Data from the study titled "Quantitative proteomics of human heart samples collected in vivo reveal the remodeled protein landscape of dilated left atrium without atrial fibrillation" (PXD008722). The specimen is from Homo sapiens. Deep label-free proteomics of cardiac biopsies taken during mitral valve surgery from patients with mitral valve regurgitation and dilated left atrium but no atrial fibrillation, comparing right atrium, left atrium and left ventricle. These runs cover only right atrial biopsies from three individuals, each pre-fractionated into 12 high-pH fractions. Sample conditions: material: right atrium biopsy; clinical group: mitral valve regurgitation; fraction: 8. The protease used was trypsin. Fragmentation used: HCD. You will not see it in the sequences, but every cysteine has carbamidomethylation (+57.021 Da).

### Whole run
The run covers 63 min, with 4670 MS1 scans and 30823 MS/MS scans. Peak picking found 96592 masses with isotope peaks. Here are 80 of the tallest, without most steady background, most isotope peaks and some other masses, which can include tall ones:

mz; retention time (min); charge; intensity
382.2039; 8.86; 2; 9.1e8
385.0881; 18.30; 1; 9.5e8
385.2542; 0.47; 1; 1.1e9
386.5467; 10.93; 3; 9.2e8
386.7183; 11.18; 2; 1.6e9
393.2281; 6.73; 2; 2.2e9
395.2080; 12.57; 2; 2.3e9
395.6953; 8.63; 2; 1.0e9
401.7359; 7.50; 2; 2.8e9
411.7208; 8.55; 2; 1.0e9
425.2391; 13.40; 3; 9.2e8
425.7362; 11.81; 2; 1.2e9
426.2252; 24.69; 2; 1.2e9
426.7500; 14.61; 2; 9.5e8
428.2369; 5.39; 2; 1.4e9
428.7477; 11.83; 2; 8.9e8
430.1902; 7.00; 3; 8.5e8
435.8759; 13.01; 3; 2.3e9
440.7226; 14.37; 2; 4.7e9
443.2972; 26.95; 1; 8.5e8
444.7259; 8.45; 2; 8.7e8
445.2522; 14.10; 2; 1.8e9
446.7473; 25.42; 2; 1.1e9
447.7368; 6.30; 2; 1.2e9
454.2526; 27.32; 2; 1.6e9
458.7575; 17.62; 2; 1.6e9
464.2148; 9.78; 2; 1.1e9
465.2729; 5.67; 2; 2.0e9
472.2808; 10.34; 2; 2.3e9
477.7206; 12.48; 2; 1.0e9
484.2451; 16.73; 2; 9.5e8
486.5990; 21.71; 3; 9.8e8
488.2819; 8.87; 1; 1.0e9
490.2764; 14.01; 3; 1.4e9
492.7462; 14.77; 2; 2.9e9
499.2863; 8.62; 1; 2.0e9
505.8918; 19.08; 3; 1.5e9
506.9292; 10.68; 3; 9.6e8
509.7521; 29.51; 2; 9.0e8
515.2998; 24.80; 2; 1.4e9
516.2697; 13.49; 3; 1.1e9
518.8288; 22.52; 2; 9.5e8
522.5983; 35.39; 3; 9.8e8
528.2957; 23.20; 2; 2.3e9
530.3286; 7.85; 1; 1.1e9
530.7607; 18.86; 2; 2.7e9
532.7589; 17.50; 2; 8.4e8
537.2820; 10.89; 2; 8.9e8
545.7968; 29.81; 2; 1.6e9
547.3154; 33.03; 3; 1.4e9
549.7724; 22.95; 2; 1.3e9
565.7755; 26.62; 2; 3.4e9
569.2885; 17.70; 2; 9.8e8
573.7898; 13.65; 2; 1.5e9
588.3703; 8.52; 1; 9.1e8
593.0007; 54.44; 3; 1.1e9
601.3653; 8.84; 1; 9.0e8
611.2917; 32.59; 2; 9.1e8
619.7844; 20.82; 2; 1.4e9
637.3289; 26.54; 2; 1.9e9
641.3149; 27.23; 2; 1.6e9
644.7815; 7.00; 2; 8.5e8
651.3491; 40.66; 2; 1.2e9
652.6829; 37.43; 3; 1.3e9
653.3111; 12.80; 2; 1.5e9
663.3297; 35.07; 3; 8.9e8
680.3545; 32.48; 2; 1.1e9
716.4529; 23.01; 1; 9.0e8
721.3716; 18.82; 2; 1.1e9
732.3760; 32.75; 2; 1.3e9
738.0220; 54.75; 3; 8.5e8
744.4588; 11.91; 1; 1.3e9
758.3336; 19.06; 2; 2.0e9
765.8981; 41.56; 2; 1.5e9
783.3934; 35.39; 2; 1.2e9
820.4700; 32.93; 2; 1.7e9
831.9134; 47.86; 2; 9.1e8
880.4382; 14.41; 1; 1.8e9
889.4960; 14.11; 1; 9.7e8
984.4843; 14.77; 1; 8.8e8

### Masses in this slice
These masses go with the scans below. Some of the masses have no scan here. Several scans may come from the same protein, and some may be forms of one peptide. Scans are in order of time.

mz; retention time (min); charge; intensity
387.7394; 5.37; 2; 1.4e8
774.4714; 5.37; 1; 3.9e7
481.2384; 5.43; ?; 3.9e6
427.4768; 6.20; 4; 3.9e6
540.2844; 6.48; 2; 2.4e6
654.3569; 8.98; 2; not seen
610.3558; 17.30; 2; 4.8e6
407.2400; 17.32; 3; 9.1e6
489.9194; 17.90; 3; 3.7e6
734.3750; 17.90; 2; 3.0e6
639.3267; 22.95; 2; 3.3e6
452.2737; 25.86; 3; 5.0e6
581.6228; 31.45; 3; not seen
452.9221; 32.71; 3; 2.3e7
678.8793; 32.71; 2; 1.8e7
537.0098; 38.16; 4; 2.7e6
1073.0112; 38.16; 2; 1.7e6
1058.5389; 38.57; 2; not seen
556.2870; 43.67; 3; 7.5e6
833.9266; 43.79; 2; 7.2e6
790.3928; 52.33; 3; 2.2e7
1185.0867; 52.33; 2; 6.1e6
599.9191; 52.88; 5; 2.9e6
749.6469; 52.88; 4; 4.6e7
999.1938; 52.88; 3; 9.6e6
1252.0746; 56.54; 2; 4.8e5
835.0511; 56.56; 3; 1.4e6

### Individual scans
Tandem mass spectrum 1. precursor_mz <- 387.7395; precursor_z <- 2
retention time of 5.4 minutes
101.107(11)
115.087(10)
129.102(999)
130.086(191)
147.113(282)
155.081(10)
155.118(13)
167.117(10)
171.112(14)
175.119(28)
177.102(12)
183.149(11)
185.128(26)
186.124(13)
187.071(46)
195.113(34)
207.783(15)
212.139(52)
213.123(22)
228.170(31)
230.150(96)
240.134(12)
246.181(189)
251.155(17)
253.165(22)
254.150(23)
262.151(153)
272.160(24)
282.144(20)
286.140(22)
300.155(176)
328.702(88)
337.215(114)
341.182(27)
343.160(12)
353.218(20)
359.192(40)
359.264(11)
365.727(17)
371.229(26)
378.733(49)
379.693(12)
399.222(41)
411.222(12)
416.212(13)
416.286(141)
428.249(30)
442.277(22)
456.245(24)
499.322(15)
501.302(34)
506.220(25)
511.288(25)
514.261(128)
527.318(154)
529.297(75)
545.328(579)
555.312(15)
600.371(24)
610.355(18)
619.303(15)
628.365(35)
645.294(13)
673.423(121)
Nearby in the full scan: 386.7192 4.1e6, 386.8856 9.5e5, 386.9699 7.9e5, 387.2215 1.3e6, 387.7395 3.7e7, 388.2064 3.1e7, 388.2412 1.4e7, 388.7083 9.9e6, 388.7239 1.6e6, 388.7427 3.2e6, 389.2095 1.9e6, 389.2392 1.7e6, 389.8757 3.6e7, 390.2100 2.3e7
Peak identities:
y1 +K 147.113
y2 +V 246.181
y3 +I 359.264
y4 +G 416.286
y5 +E 545.328
y6 +K 673.423
y6^2+ 337.215
b2 +TK 230.150
b3 +E 359.192
b4 +G 416.212
b5 +I 529.297
b6 +V 628.365
y1-H2O 129.102
y1-NH3 130.086
y2-H2O 228.170
y5-H2O 527.318
y6-NH3^2+ 328.702
b2-H2O 212.139
b2-NH3 213.123
b3-H2O 341.182
b5-H2O 511.288
b6-H2O 610.355
a5 501.302
a6 600.371
p-H2O^2+ 378.733
GI internal 171.112
EG internal 187.071
EGI-H2O internal 282.144
EGI internal 300.155
EGIV internal 399.222
KEGI internal 428.249
immonium K 101.107
Call: TKEGIVK
Reliability: 90%
Other candidates: none found

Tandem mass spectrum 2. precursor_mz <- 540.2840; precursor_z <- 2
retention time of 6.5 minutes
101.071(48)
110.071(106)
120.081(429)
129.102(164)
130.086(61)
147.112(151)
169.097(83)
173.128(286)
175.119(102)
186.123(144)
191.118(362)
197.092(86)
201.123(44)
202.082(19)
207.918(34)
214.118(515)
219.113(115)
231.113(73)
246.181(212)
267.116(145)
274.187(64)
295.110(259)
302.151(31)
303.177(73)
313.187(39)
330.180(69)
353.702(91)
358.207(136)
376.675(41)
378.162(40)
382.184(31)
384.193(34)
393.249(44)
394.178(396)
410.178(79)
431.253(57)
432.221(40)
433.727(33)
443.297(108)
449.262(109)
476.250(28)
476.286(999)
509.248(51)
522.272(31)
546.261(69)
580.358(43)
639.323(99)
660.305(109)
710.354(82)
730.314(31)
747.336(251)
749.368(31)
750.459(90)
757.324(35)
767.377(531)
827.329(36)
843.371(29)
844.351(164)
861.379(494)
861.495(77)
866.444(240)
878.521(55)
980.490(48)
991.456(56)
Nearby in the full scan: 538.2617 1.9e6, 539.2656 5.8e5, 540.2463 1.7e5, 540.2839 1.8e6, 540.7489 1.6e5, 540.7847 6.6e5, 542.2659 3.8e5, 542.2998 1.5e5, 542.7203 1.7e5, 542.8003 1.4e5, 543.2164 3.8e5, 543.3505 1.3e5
Peak identities:
y1 +K 147.112
y3 +PN 358.207
y6 +GSH 639.323
y7 +A 710.354
y8 +G 767.377
y8^2+ 384.193
y9 +V 866.444
y9^2+ 433.727
y10 +N 980.490
b2 +VN 214.118
b3 +V 313.187
y1-H2O 129.102
y1-NH3 130.086
y8-H2O 749.368
b2-NH3 197.092
a2 186.123
immonium H 110.071
Call: VNVGAGSHPNK
Reliability: 99%
Other candidates: none found
From: Filamin-A (FLNA, P21333)

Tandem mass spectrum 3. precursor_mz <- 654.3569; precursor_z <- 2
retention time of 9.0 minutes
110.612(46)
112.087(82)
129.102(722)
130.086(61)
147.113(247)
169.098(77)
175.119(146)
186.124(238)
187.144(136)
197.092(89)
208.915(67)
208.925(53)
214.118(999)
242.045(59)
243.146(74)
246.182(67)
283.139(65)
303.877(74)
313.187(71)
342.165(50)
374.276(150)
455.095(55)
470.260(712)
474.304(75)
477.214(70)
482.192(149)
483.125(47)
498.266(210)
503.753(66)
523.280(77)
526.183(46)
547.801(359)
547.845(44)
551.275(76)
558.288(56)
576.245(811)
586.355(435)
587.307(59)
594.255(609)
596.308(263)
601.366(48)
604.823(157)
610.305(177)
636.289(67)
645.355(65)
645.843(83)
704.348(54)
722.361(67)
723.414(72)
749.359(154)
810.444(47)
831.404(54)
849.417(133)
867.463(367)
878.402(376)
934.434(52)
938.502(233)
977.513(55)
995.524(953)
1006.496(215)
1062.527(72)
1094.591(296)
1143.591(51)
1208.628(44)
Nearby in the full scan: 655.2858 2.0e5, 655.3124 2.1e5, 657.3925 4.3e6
Compared with scan 2, this peptide measures about 228.15 Da heavier. The peaks in common include that scan's b2, b3 and y1. Shifted by that mass: scan 2's y3 to 586.355 (y5 here), y6 to 867.463 (y8 here), y7 to 938.502 (y9 here), y8 to 995.524 (y10 here), y9 to 1094.591 (y11 here).
Peak identities:
y1 +K 147.113
y2 +V 246.182
y3 +K 374.276
y5 +PN(deam) 586.355
y6 +H 723.414
y7 +S 810.444
y8 +G 867.463
y9 +A 938.502
y10 +G 995.524
y11 +V 1094.591
y11^2+ 547.801
y12 +N 1208.628
y12^2+ 604.823
b2 +VN 214.118
b3 +V 313.187
b6 +GAG 498.266
b8 +SH 722.361
b10 +PN(deam) 934.434
b11 +K 1062.527
y1-H2O 129.102
y1-NH3 130.086
y10-H2O 977.513
y12-NH3^2+ 596.308
b2-NH3 197.092
b8-H2O 704.348
b12-H2O 1143.591
a2 186.124
p-H2O^2+ 645.355
p-NH3^2+ 645.843
Call: VNVGAGSHPN(deam)KVK
Reliability: 98%
Other candidates: none found
From: Filamin-A (FLNA, P21333)

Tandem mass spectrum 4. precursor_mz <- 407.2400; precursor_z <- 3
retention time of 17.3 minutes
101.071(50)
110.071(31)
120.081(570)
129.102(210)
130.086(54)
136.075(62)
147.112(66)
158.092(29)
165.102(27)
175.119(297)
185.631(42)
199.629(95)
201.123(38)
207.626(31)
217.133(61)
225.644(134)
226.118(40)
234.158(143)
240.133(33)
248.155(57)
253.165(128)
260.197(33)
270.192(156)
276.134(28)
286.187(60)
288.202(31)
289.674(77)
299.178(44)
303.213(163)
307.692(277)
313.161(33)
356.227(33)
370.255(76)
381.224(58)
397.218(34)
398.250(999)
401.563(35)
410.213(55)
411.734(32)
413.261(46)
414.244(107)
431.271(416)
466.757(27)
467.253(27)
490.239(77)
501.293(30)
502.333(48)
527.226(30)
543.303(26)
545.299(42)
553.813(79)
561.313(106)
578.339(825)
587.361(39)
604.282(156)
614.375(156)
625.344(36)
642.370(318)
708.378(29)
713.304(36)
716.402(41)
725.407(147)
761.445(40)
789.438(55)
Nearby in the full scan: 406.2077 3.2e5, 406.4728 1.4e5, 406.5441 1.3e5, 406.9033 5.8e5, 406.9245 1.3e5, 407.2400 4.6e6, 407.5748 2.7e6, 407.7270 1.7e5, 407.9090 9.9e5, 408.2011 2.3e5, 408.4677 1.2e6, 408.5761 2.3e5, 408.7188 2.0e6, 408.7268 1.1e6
Peak identities:
y1 +R 175.119
y2 +K 303.213
y3 +Q 431.271
y4 +F 578.339
y4^2+ 289.674
y5 +F 725.407
y6^2+ +P 411.734
y8^2+ +RQ 553.813
b2 +LR 270.192
b3 +Q 398.250
b3^2+ 199.629
b4^2+ +P 248.155
b5 +F 642.370
b6 +F 789.438
y1-NH3 158.092
y2-NH3 286.187
y3-H2O 413.261
y3-NH3 414.244
y3-NH3^2+ 207.626
y4-NH3 561.313
y5-NH3 708.378
y7-NH3^2+ 467.253
y8-NH3^2+ 545.299
b2-NH3 253.165
b3-NH3 381.224
b5-NH3 625.344
a3 370.255
a5 614.375
a6 761.445
p-NH3^3+ 401.563
QP internal 226.118
FQ internal 276.134
immonium Q 101.071
immonium F 120.081
Call: LRQPFFQKR
Reliability: 99%
Other candidates: none found
From: Protein SET (SET, Q01105) (or a close relative)

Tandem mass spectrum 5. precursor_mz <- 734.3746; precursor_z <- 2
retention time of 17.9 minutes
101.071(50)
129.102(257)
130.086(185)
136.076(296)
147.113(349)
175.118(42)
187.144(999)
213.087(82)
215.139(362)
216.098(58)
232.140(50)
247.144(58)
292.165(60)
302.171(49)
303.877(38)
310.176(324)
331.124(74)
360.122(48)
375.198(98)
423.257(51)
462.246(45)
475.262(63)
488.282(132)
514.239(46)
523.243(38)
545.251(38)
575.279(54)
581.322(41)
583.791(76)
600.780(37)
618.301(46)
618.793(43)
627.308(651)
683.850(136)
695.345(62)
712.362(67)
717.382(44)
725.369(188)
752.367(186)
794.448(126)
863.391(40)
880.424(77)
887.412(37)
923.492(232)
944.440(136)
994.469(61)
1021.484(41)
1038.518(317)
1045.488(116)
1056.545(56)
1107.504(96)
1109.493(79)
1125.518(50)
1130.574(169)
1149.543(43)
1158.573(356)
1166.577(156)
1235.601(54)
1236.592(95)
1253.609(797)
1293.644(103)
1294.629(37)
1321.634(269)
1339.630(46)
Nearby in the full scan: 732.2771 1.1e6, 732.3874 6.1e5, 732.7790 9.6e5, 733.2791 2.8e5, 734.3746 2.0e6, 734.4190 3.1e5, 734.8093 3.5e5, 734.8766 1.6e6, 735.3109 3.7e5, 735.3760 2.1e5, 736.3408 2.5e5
Peak identities:
y1 +K 147.113
y2 +Y 310.176
y3 +L 423.257
y5 +GT 581.322
y7 +GR 794.448
y8 +E 923.492
y8^2+ 462.246
y9 +D 1038.518
y10 +Q 1166.577
y10^2+ 583.791
y11 +S 1253.609
y11^2+ 627.308
y12^2+ +L 683.850
b2 +TL 215.139
b3 +S 302.171
b5 +QD 545.251
b8 +EGR 887.412
b9 +G 944.440
b10 +T 1045.488
b10^2+ 523.243
b11 +L 1158.573
b12 +Y 1321.634
y1-H2O 129.102
y1-NH3 130.086
y2-H2O 292.165
y9-NH3 1021.484
y10-NH3 1149.543
y10-NH3^2+ 575.279
y11-H2O 1235.601
y11-NH3 1236.592
y11-H2O^2+ 618.301
y11-NH3^2+ 618.793
b10-H2O^2+ 514.239
a2 187.144
a11 1130.574
a12 1293.644
p-H2O^2+ 725.369
SQ internal 216.098
SQD internal 331.124
immonium Q 101.071
immonium Y 136.076
Call: TLSQDEGRGTLYK
Reliability: 99%
Other candidates: none found
From: Pleckstrin homology domain-containing family A member 5 (PLEKHA5, Q9HAU0)

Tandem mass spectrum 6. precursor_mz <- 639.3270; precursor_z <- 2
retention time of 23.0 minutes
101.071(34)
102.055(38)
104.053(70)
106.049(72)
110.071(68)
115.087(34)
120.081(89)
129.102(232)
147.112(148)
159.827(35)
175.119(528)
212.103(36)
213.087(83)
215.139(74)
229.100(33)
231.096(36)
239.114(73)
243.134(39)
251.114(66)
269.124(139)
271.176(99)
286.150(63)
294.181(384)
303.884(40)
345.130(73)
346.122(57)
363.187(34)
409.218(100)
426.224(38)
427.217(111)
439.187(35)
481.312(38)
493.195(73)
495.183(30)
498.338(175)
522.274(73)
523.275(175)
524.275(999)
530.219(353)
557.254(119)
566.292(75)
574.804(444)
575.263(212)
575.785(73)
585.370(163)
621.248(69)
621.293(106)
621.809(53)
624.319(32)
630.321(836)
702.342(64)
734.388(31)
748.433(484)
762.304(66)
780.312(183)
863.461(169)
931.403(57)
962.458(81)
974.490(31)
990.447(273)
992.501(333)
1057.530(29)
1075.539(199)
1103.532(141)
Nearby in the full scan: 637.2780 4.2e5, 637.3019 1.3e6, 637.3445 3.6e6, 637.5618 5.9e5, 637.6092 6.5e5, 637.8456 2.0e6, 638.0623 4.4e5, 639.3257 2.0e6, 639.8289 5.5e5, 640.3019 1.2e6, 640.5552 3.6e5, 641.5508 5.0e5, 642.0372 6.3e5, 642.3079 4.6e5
Peak identities:
y1 +R 175.119
y4 +PLI 498.338
y5 +S 585.370
y6 +Y 748.433
y7 +D 863.461
y8 +E 992.501
y9^2+ +R 574.804
b2 +ER 286.150
b4 +ED 530.219
b6 +YS 780.312
b7^2+ +P 439.187
b8 +L 990.447
b9 +I 1103.532
y2-NH3 271.176
y4-NH3 481.312
y8-H2O 974.490
y9-NH3^2+ 566.292
b2-NH3 269.124
b6-H2O 762.304
a1 102.055
a8 962.458
a9 1075.539
p-H2O^2+ 630.321
Call: EREDYSPLIR
Reliability: 99%
Other candidates: none found
From: Ubiquitin-protein ligase E3A (UBE3A, Q05086)

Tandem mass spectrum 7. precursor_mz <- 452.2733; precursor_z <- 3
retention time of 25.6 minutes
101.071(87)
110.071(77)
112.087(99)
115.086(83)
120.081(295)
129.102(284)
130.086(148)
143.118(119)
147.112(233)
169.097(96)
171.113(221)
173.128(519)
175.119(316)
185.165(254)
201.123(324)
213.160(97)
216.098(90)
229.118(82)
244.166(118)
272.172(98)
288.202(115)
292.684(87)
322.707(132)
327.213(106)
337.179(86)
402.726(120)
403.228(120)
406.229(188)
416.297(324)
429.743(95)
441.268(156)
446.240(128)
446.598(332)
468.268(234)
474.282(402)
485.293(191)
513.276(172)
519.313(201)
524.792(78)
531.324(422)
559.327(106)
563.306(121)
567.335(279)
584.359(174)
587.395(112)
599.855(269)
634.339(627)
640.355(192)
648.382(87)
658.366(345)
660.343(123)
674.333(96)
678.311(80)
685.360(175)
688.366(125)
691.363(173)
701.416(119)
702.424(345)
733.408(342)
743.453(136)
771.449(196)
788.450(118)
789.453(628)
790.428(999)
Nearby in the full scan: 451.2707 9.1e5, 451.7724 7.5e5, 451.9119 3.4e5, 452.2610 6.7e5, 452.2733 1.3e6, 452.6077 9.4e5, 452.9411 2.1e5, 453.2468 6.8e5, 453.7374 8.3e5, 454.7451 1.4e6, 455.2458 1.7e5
Peak identities:
y1 +R 175.119
y2 +P 272.172
y5 +WSL 658.366
y6 +L 771.449
b5 584.359
b5^2+ 292.684
y5-H2O 640.355
b5-NH3 567.335
a3 244.166
p-NH3^3+ 446.598
immonium R-NH3 112.087
Call: GTLRRLWSLPR
Reliability: 55%
Other candidates: none found
From: Isoform 3 of Guanine nucleotide exchange factor DBS (MCF2L, O15068-3), if the peptide is right

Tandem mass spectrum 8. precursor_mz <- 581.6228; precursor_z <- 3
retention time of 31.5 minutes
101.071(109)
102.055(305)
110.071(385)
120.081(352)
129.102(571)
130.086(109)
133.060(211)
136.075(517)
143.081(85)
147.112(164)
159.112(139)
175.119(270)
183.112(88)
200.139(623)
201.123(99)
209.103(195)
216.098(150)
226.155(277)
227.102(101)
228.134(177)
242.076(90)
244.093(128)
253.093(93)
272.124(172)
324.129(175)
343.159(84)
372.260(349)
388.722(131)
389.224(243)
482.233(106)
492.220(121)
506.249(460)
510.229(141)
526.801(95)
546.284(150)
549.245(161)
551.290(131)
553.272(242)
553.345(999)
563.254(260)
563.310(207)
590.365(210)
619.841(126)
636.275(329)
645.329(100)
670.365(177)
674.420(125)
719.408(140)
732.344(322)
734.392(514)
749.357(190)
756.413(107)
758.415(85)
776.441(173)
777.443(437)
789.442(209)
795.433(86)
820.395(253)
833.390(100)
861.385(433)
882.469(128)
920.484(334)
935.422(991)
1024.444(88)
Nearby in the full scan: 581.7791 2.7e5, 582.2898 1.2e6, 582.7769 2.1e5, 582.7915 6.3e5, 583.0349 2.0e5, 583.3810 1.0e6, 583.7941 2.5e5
Peak identities:
y1 +K 147.112
y3 +PK 372.260
y5 +FA 590.365
y6 +E 719.408
y7 +Y 882.469
b3 +RWY 506.249
b5 +PE 732.344
b6 +E 861.385
b7 +Y 1024.444
y1-H2O 129.102
y1-NH3 130.086
a6 833.390
immonium E 102.055
immonium F 120.081
immonium Y 136.075
Call: RWYPEEYEFAPKK
Reliability: 99%
Other candidates: none found
From: Oligoribonuclease, mitochondrial (REXO2, Q9Y3B8)

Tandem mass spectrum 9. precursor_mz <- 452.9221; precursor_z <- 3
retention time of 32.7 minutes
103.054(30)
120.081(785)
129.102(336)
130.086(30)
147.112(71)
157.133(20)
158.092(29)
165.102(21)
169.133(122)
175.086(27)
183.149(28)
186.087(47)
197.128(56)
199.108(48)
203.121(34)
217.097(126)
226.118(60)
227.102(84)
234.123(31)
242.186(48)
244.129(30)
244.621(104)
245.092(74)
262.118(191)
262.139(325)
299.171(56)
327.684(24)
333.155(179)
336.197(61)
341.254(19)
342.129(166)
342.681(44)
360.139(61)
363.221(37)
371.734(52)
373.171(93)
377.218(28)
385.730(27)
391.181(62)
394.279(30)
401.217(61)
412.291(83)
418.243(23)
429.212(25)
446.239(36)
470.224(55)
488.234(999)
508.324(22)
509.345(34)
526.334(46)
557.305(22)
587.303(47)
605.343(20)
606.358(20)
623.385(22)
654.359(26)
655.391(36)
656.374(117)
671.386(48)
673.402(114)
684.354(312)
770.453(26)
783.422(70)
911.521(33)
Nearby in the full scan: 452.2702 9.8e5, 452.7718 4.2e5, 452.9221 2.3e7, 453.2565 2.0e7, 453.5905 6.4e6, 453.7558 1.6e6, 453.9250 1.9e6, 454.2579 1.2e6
Peak identities:
y1 +K 147.112
y2 +D 262.139
y3 +E 391.181
y4 +P 488.234
y4^2+ 244.621
y5 +V 587.303
y6 +P 684.354
y6^2+ 342.681
y7 +V 783.422
y8 +K 911.521
y11^2+ +NAL 605.343
b2 +FN 262.118
b3 +A 333.155
b4 +L 446.239
b6 +KV 673.402
b7 +P 770.453
b7^2+ 385.730
y1-H2O 129.102
y1-NH3 130.086
y2-H2O 244.129
y3-H2O 373.171
y4-H2O 470.224
b2-NH3 245.092
b4-NH3 429.212
b5-NH3 557.305
b6-H2O 655.391
b6-NH3 656.374
b7-NH3^2+ 377.218
a2 234.123
a4 418.243
NA-CO internal 158.092
VP-CO internal 169.133
NA internal 186.087
VP internal 197.128
PE-CO internal 199.108
PE internal 227.102
LK internal 242.186
NAL internal 299.171
LKV internal 341.254
PED internal 342.129
ALKV internal 412.291
immonium F 120.081
Call: FNALKVPVPEDK
Reliability: 99%
Other candidates: none found
From: ATP synthase peripheral stalk subunit d, mitochondrial (ATP5PD, O75947)

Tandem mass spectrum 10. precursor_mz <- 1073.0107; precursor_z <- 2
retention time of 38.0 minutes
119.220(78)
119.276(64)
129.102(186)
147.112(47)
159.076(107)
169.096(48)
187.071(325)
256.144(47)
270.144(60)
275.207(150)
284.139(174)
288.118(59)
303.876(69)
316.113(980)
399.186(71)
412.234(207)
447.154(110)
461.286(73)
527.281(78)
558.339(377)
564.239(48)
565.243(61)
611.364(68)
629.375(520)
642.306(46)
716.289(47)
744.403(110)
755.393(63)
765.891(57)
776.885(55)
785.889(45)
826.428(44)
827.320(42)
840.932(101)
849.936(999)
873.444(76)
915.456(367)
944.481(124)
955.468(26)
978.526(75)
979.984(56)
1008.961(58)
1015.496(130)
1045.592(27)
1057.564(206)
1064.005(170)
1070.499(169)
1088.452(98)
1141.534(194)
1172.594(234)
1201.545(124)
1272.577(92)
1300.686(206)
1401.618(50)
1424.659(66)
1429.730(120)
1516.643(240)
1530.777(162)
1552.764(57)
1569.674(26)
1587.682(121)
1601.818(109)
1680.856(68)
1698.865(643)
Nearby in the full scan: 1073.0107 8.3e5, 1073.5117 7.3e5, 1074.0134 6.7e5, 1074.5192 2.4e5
Peak identities:
y1 +K 147.112
y2 +K 275.207
y3 +W 461.286
y4 +P 558.339
y5 +A 629.375
y6 +D 744.403
y7 +E 873.444
y8 +A 944.481
y9 +L 1057.564
y10 +D 1172.594
y11 +K 1300.686
y12 +E 1429.730
y13 +T 1530.777
y13^2+ 765.891
y14 +A 1601.818
y15 +P 1698.865
y15^2+ 849.936
y16^2+ +M 915.456
y17^2+ +E 979.984
y18^2+ +A 1015.496
b2 +DA 187.071
b3 +E 316.113
b4 +M 447.154
b7 +PAT 716.289
b10 +EKD 1088.452
b11 +L 1201.545
b12 +A 1272.577
b13 +E 1401.618
b14 +D 1516.643
b15 +A 1587.682
y1-H2O 129.102
y15-H2O 1680.856
y15-H2O^2+ 840.932
b8-H2O 827.320
b15-H2O 1569.674
a2 159.076
a3 288.118
p-H2O^2+ 1064.005
PA internal 169.096
PW-CO internal 256.144
PAT internal 270.144
PW internal 284.139
PATE internal 399.186
PWK internal 412.234
PATEK internal 527.281
PATEKD internal 642.306
Call: DAEMPATEKDLAEDAPWKK
Reliability: 99%
Other candidates: none found
From: Filamin-A (FLNA, P21333)

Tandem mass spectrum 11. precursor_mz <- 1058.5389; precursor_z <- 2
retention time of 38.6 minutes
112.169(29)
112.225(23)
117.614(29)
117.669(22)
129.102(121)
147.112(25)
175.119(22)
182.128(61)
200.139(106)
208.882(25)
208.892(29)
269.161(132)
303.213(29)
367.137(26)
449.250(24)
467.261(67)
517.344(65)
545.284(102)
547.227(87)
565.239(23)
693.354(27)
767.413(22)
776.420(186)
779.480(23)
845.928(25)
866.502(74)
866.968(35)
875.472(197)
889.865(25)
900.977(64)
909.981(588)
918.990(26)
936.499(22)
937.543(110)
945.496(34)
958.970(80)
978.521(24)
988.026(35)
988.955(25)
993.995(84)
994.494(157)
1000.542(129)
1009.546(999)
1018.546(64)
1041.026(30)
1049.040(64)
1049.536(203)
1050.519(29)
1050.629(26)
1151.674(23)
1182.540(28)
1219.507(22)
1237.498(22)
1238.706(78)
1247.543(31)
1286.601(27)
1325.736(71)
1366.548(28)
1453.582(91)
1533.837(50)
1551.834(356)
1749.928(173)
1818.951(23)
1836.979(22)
Peak identities:
y1 +K 147.112
y2 +R 303.213
y4 +TL 517.344
y6 +YV 779.480
y7 +S 866.502
y8 +A 937.543
y9 +I 1050.629
y10 +T 1151.674
y11 +S 1238.706
y12 +S 1325.736
y14 +PE 1551.834
y14^2+ 776.420
y16 +PT 1749.928
y16^2+ 875.472
y17^2+ +S(ph) 958.970
b2 +AK 200.139
b3 +S(ph) 367.137
b5 +PT 565.239
y1-H2O 129.102
y14-H2O 1533.837
y14-H2O^2+ 767.413
y17-H3PO4 1818.951
y17-H3PO4^2+ 909.981
b2-H2O 182.128
b3-H3PO4 269.161
b5-H3PO4 467.261
b5-H2O 547.227
b7-H3PO4 693.354
b18-H3PO4^2+ 936.499
p-H3PO4^2+ 1009.546
p-H2O^2+ 1049.536
Call: AKS(ph)PTPESSTIASYVTLRK
Reliability: 99%
Other candidates: none found
From: Pleckstrin homology domain-containing family A member 5 (PLEKHA5, Q9HAU0)

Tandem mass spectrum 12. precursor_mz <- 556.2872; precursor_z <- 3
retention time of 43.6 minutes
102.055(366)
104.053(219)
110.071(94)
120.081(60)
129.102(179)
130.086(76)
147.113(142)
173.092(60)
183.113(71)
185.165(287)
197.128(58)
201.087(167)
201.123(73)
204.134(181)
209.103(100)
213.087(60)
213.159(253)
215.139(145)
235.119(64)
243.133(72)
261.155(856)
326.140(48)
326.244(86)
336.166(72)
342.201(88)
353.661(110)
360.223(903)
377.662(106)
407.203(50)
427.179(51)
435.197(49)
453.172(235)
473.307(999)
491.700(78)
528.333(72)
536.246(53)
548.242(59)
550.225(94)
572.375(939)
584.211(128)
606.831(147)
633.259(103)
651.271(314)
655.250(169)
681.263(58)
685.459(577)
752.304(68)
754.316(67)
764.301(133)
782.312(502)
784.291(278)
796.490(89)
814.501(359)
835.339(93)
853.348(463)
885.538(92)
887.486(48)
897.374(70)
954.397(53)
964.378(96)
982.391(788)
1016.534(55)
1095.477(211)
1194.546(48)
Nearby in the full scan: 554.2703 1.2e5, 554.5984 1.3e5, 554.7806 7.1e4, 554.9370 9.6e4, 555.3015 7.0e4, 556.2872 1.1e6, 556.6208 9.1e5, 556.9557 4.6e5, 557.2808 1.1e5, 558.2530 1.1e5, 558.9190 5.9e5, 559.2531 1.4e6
Peak identities:
y1 +K 147.113
y2 +G 204.134
y3 +G 261.155
y4 +V 360.223
y5 +I 473.307
y6 +V 572.375
y7 +L 685.459
y8 +E 814.501
y9 +A 885.538
b3 +TPH 336.166
b4 +A 407.203
b5 +E 536.246
b6 +D 651.271
b6^2+ 326.140
b7 +M 782.312
b8 +A 853.348
b8^2+ 427.179
b9 +E 982.391
b9^2+ 491.700
b10 +L 1095.477
b10^2+ 548.242
b11 +V 1194.546
y1-H2O 129.102
y1-NH3 130.086
y8-H2O 796.490
b6-H2O 633.259
b7-H2O 764.301
b8-H2O 835.339
b9-H2O 964.378
a7 754.316
a9 954.397
AE-CO internal 173.092
LV-CO internal 185.165
AE internal 201.087
HA internal 209.103
LV internal 213.159
EL-CO internal 215.139
PH internal 235.119
EL internal 243.133
LVI internal 326.244
ELV internal 342.201
PHAE internal 435.197
HAED internal 453.172
PHAED internal 550.225
PHAEDM internal 681.263
immonium E 102.055
immonium M 104.053
immonium H 110.071
Call: TPHAEDMAELVIVGGK
Reliability: 99%
Other candidates: none found
From: Cadherin-13 (CDH13, P55290)

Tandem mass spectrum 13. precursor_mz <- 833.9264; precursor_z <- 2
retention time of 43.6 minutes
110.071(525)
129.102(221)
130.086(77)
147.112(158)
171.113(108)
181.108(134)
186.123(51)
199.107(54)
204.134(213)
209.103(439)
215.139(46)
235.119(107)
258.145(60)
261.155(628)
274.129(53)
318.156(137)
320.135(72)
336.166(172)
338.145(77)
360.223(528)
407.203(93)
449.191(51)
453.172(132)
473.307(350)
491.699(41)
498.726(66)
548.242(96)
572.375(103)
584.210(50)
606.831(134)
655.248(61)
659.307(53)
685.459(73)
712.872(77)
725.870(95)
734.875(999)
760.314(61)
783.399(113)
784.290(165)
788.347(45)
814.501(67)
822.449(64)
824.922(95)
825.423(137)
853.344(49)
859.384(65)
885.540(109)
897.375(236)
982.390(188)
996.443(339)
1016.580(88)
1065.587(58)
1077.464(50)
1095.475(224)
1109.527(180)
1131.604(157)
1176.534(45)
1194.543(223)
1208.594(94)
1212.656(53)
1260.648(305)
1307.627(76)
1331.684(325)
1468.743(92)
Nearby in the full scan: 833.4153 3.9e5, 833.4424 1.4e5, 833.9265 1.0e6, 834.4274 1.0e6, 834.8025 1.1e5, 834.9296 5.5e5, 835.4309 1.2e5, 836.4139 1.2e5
Same neutral mass as scan 12, in a different charge state and at about the same time. The peaks in common include that scan's y2, y3, y4, y5, y6, y7, y8 and y9.
Peak identities:
y1 +K 147.112
y2 +G 204.134
y3 +G 261.155
y4 +V 360.223
y5 +I 473.307
y6 +V 572.375
y7 +L 685.459
y8 +E 814.501
y9 +A 885.540
y10 +M 1016.580
y11 +D 1131.604
y12 +E 1260.648
y13 +A 1331.684
y14 +H 1468.743
y14^2+ 734.875
y15^2+ +P 783.399
b2 +TP 199.107
b3 +H 336.166
b4 +A 407.203
b8 853.344
b9 +E 982.390
b9^2+ 491.699
b10 +L 1095.475
b10^2+ 548.242
b11 +V 1194.543
b12 +I 1307.627
y1-H2O 129.102
y1-NH3 130.086
y2-H2O 186.123
y14-H2O^2+ 725.870
b3-H2O 318.156
b10-H2O 1077.464
b11-H2O 1176.534
a2 171.113
p-H2O^2+ 824.922
HA-CO internal 181.108
HA internal 209.103
PH internal 235.119
HAE-H2O internal 320.135
HAE internal 338.145
HAED internal 453.172
immonium H 110.071
p-H2O^2+ 13C 825.423
Call: TPHAEDMAELVIVGGK
Reliability: 99%
Other candidates: none found
From: Cadherin-13 (CDH13, P55290)

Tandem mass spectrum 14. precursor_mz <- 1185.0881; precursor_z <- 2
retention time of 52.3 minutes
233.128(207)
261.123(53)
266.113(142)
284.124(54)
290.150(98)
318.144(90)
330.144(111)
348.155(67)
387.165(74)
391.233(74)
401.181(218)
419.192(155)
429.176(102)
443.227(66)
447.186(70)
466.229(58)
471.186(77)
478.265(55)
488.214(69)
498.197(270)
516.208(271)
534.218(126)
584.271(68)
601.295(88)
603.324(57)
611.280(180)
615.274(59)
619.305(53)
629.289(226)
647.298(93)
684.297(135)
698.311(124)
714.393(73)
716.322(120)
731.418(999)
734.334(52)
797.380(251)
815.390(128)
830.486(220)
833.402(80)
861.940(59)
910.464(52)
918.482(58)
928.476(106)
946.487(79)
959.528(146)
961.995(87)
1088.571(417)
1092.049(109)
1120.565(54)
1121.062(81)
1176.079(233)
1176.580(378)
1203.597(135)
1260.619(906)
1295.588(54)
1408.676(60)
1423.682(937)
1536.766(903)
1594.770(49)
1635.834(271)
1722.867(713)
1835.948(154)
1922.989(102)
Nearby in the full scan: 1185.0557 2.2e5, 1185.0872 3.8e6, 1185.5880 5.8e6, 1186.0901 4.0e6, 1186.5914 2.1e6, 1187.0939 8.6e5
Peak identities:
y3 +PFK 391.233
y4 +S 478.265
y6 +PR 731.418
y7 +V 830.486
y8 +E 959.528
y9 +E 1088.571
y10 +D 1203.597
y11 +G 1260.619
y12 +Y 1423.682
y13 +L 1536.766
y14 +V 1635.834
y15 +S 1722.867
y15^2+ 861.940
y16 +I 1835.948
y16^2+ 918.482
y17 +S 1922.989
y17^2+ 961.995
y19^2+ +PY 1092.049
y20^2+ +G 1120.565
b3 +EGP 284.124
b4 +Y 447.186
b5 +S 534.218
b6 +I 647.298
b7 +S 734.334
b8 +V 833.402
b9 +L 946.487
y6-NH3 714.393
b3-H2O 266.113
b4-H2O 429.176
b5-H2O 516.208
b6-H2O 629.289
b7-H2O 716.322
b8-H2O 815.390
b9-H2O 928.476
a4 419.192
a6 619.305
p-H2O^2+ 1176.079
p-NH3^2+ 1176.580
PY-CO internal 233.128
PY internal 261.123
GPY internal 318.144
PYS-H2O internal 330.144
PYS internal 348.155
y20^2+ 13C 1121.062
Call: EGPYSISVLYGDEEVPRSPFK
Reliability: 99%
Other candidates: none found
From: Filamin-A (FLNA, P21333)

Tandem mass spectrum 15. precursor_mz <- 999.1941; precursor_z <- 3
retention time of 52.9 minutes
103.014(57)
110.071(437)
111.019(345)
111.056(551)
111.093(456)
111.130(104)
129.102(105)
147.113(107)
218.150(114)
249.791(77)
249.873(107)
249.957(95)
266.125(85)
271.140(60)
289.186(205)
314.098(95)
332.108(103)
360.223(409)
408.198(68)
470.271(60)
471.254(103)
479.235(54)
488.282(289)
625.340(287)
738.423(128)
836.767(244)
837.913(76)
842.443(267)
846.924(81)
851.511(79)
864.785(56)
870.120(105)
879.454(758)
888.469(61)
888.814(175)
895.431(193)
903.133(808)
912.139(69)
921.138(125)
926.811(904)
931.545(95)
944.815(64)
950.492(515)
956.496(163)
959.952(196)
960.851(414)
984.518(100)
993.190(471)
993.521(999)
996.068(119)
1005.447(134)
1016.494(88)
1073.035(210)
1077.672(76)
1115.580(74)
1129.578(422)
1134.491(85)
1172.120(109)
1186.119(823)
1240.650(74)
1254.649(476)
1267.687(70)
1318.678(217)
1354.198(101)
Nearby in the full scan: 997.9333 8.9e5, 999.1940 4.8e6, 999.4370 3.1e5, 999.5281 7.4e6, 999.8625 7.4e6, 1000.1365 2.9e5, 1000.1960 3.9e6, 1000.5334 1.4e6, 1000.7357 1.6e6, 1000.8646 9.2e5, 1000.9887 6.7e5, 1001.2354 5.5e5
Peak identities:
y1 +K 147.113
y2 +A 218.150
y3 +A 289.186
y4 +A 360.223
y5 +Q 488.282
y6 +H 625.340
y7 +L 738.423
y8 +L 851.511
y10 +IL 1077.672
y17^2+ 931.545
y18^2+ +E 996.068
y26^3+ 960.851
b3 +DSE 332.108
b9 1005.447
b10 +E 1134.491
b15^2+ 837.913
b16^2+ +D 895.431
b17^2+ +E 959.952
b18^2+ +I 1016.494
b19^2+ +L 1073.035
b20^2+ +L 1129.578
b21^2+ +L 1186.119
b22^2+ +H 1254.649
b23^2+ +Q 1318.678
b24^2+ +A 1354.198
y1-H2O 129.102
y5-NH3 471.254
y23-NH3^2+ 1267.687
b3-H2O 314.098
p-H2O^3+ 993.190
p-NH3^3+ 993.521
HQ internal 266.125
QAA internal 271.140
HQAA internal 408.198
immonium H 110.071
Call: DSEITSTRDELLSARDEILLLHQAAAK
Reliability: 99%
Other candidates: none found
From: Sarcolemmal membrane-associated protein (SLMAP, Q14BN4)

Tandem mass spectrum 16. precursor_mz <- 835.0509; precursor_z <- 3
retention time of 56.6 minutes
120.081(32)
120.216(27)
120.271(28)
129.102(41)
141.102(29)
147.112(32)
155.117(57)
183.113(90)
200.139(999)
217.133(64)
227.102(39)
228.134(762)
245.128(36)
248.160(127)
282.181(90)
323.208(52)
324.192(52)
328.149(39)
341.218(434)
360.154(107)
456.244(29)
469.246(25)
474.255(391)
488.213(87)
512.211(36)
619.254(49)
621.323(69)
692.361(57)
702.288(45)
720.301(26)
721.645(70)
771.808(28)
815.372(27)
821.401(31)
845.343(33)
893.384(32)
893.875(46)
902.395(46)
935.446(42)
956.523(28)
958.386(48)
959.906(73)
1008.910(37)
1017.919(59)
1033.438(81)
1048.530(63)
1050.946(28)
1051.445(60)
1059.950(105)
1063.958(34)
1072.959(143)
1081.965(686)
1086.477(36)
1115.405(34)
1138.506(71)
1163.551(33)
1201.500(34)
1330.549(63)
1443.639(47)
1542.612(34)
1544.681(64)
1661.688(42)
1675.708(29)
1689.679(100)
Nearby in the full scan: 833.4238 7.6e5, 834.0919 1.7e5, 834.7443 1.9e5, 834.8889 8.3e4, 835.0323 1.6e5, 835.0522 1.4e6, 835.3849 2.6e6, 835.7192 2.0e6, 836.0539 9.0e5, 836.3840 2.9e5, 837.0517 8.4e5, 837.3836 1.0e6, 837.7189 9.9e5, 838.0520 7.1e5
Peak identities:
y1 +K 147.112
y2 +T 248.160
y4 +PE 474.255
y5 +F 621.323
y6 +A 692.361
y7 +E 821.401
y8 +N 935.446
y9 +L 1048.530
y10 +D(ca) 1201.500
y11 +E 1330.549
y12 +I 1443.639
y13 +T 1544.681
y14 +M 1675.708
y15^2+ +Q 902.395
y16^2+ +D 959.906
y17^2+ +F 1033.438
y18^2+ +P 1081.965
y18^3+ 721.645
y19^2+ +I 1138.506
b2 +NL 228.134
b3 +I 341.218
y1-H2O 129.102
y4-H2O 456.244
y15-H2O^2+ 893.384
y15-NH3^2+ 893.875
y18-H2O^2+ 1072.959
b3-H2O 323.208
b3-NH3 324.192
a2 200.139
PF-CO internal 217.133
PE internal 227.102
PF internal 245.128
PET internal 328.149
PFD internal 360.154
PFDQ internal 488.213
PFDQM internal 619.254
PFDQMT internal 720.301
immonium F 120.081
Call: NLIPFDQMTIEDLNEAFPETK and a calcium ion in place of two protons (+37.947 Da), position not fixed by the fragments
Reliability: 90%
Other candidates: none found
From: ATP synthase peripheral stalk subunit d, mitochondrial (ATP5PD, O75947)

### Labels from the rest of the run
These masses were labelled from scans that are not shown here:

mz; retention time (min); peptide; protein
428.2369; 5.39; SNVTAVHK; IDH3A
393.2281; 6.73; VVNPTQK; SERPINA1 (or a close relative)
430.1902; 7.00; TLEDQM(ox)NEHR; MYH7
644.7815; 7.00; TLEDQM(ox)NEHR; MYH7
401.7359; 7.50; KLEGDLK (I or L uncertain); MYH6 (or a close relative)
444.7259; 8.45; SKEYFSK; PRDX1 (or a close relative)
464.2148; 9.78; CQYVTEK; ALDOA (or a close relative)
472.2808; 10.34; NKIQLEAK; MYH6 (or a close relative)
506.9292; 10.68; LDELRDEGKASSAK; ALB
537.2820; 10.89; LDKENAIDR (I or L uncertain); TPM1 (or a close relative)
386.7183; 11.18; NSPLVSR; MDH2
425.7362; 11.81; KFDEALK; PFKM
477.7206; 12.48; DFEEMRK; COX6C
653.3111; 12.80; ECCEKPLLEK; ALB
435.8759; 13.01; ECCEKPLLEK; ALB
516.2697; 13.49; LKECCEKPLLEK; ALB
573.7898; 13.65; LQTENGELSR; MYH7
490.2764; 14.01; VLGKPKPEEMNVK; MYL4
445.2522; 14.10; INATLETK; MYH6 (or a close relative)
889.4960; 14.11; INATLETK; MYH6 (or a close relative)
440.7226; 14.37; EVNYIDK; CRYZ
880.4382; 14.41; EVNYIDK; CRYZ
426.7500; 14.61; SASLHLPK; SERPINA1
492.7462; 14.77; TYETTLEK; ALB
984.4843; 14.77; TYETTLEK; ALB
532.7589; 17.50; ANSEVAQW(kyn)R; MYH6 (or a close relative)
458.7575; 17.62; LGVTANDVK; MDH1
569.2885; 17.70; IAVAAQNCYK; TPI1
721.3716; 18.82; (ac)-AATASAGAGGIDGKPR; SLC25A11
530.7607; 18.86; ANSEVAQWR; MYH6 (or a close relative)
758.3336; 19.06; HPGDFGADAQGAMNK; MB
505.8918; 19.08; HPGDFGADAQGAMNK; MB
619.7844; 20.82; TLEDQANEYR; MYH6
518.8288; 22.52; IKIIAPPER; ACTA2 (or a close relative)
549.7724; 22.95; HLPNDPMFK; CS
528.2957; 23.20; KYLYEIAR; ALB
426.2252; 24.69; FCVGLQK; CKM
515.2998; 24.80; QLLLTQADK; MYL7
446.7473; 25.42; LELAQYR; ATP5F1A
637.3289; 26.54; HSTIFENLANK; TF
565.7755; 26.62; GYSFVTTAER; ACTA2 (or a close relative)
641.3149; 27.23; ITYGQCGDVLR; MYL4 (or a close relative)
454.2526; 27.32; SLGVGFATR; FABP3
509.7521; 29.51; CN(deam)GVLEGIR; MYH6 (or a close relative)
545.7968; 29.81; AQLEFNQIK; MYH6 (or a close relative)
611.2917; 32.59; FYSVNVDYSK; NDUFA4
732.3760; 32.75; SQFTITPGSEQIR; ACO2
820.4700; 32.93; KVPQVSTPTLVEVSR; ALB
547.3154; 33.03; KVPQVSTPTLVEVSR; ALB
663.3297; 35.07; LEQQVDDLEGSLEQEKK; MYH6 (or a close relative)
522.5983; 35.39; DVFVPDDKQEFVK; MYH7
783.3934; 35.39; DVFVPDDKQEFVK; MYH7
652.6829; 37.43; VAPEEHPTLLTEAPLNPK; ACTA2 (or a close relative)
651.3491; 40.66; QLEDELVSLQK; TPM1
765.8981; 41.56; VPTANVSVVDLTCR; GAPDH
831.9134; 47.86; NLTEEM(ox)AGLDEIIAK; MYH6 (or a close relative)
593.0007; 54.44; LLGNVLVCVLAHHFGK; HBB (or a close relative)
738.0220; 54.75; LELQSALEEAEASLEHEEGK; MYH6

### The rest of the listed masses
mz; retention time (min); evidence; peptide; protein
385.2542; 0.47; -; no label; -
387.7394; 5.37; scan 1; TKEGIVK; -
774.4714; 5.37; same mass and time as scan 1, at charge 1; TKEGIVK; -
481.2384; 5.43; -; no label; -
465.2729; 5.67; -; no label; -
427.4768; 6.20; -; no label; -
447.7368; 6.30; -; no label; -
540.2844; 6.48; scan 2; VNVGAGSHPNK; FLNA
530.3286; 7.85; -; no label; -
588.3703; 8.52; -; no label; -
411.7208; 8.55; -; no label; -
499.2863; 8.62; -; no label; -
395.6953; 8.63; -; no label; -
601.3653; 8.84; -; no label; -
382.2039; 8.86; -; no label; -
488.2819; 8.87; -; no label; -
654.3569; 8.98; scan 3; VNVGAGSHPN(deam)KVK; FLNA
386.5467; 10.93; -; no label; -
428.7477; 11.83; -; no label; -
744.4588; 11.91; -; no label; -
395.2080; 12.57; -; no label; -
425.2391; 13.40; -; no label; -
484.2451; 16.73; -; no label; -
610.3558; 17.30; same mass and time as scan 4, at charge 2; LRQPFFQKR; SET (or a close relative)
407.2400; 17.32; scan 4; LRQPFFQKR; SET (or a close relative)
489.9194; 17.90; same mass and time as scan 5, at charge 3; TLSQDEGRGTLYK; PLEKHA5
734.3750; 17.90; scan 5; TLSQDEGRGTLYK; PLEKHA5
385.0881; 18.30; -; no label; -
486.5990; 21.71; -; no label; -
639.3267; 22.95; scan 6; EREDYSPLIR; UBE3A
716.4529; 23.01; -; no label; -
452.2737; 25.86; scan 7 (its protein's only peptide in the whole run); GTLRRLWSLPR (uncertain); MCF2L, if the peptide is right (rests on one peptide)
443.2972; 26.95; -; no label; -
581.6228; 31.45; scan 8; RWYPEEYEFAPKK; REXO2
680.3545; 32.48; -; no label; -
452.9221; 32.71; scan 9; FNALKVPVPEDK; ATP5PD
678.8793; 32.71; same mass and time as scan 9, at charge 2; FNALKVPVPEDK; ATP5PD
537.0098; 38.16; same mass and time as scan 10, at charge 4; DAEMPATEKDLAEDAPWKK; FLNA
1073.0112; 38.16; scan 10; DAEMPATEKDLAEDAPWKK; FLNA
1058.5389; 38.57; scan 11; AKS(ph)PTPESSTIASYVTLRK; PLEKHA5
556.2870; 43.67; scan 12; TPHAEDMAELVIVGGK; CDH13
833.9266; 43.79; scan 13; TPHAEDMAELVIVGGK; CDH13
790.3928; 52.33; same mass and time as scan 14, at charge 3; EGPYSISVLYGDEEVPRSPFK; FLNA
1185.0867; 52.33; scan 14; EGPYSISVLYGDEEVPRSPFK; FLNA
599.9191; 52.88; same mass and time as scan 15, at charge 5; DSEITSTRDELLSARDEILLLHQAAAK; SLMAP
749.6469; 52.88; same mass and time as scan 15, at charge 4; DSEITSTRDELLSARDEILLLHQAAAK; SLMAP
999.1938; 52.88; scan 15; DSEITSTRDELLSARDEILLLHQAAAK; SLMAP
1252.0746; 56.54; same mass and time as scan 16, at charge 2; NLIPFDQMTIEDLNEAFPETK plus a calcium ion in place of two protons (+37.947 Da), site not determined; ATP5PD
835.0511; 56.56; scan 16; NLIPFDQMTIEDLNEAFPETK + a calcium ion in place of two protons (+37.947 Da) (site open); ATP5PD

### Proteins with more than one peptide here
- Scans 2, 3, 10 and 14: 4 peptides of Filamin-A (FLNA, P21333). These scans cover residues 25-43, 761-773 and 1516-1536 of its 2647 residues.
- Scans 5 and 11: 2 peptides of Pleckstrin homology domain-containing family A member 5 (PLEKHA5, Q9HAU0). These scans cover residues 615-627 and 853-871 of its 1116 residues.
- Scans 9 and 16: 2 peptides of ATP synthase peripheral stalk subunit d, mitochondrial (ATP5PD, O75947). These scans cover residues 74-85 and 124-144 of its 161 residues.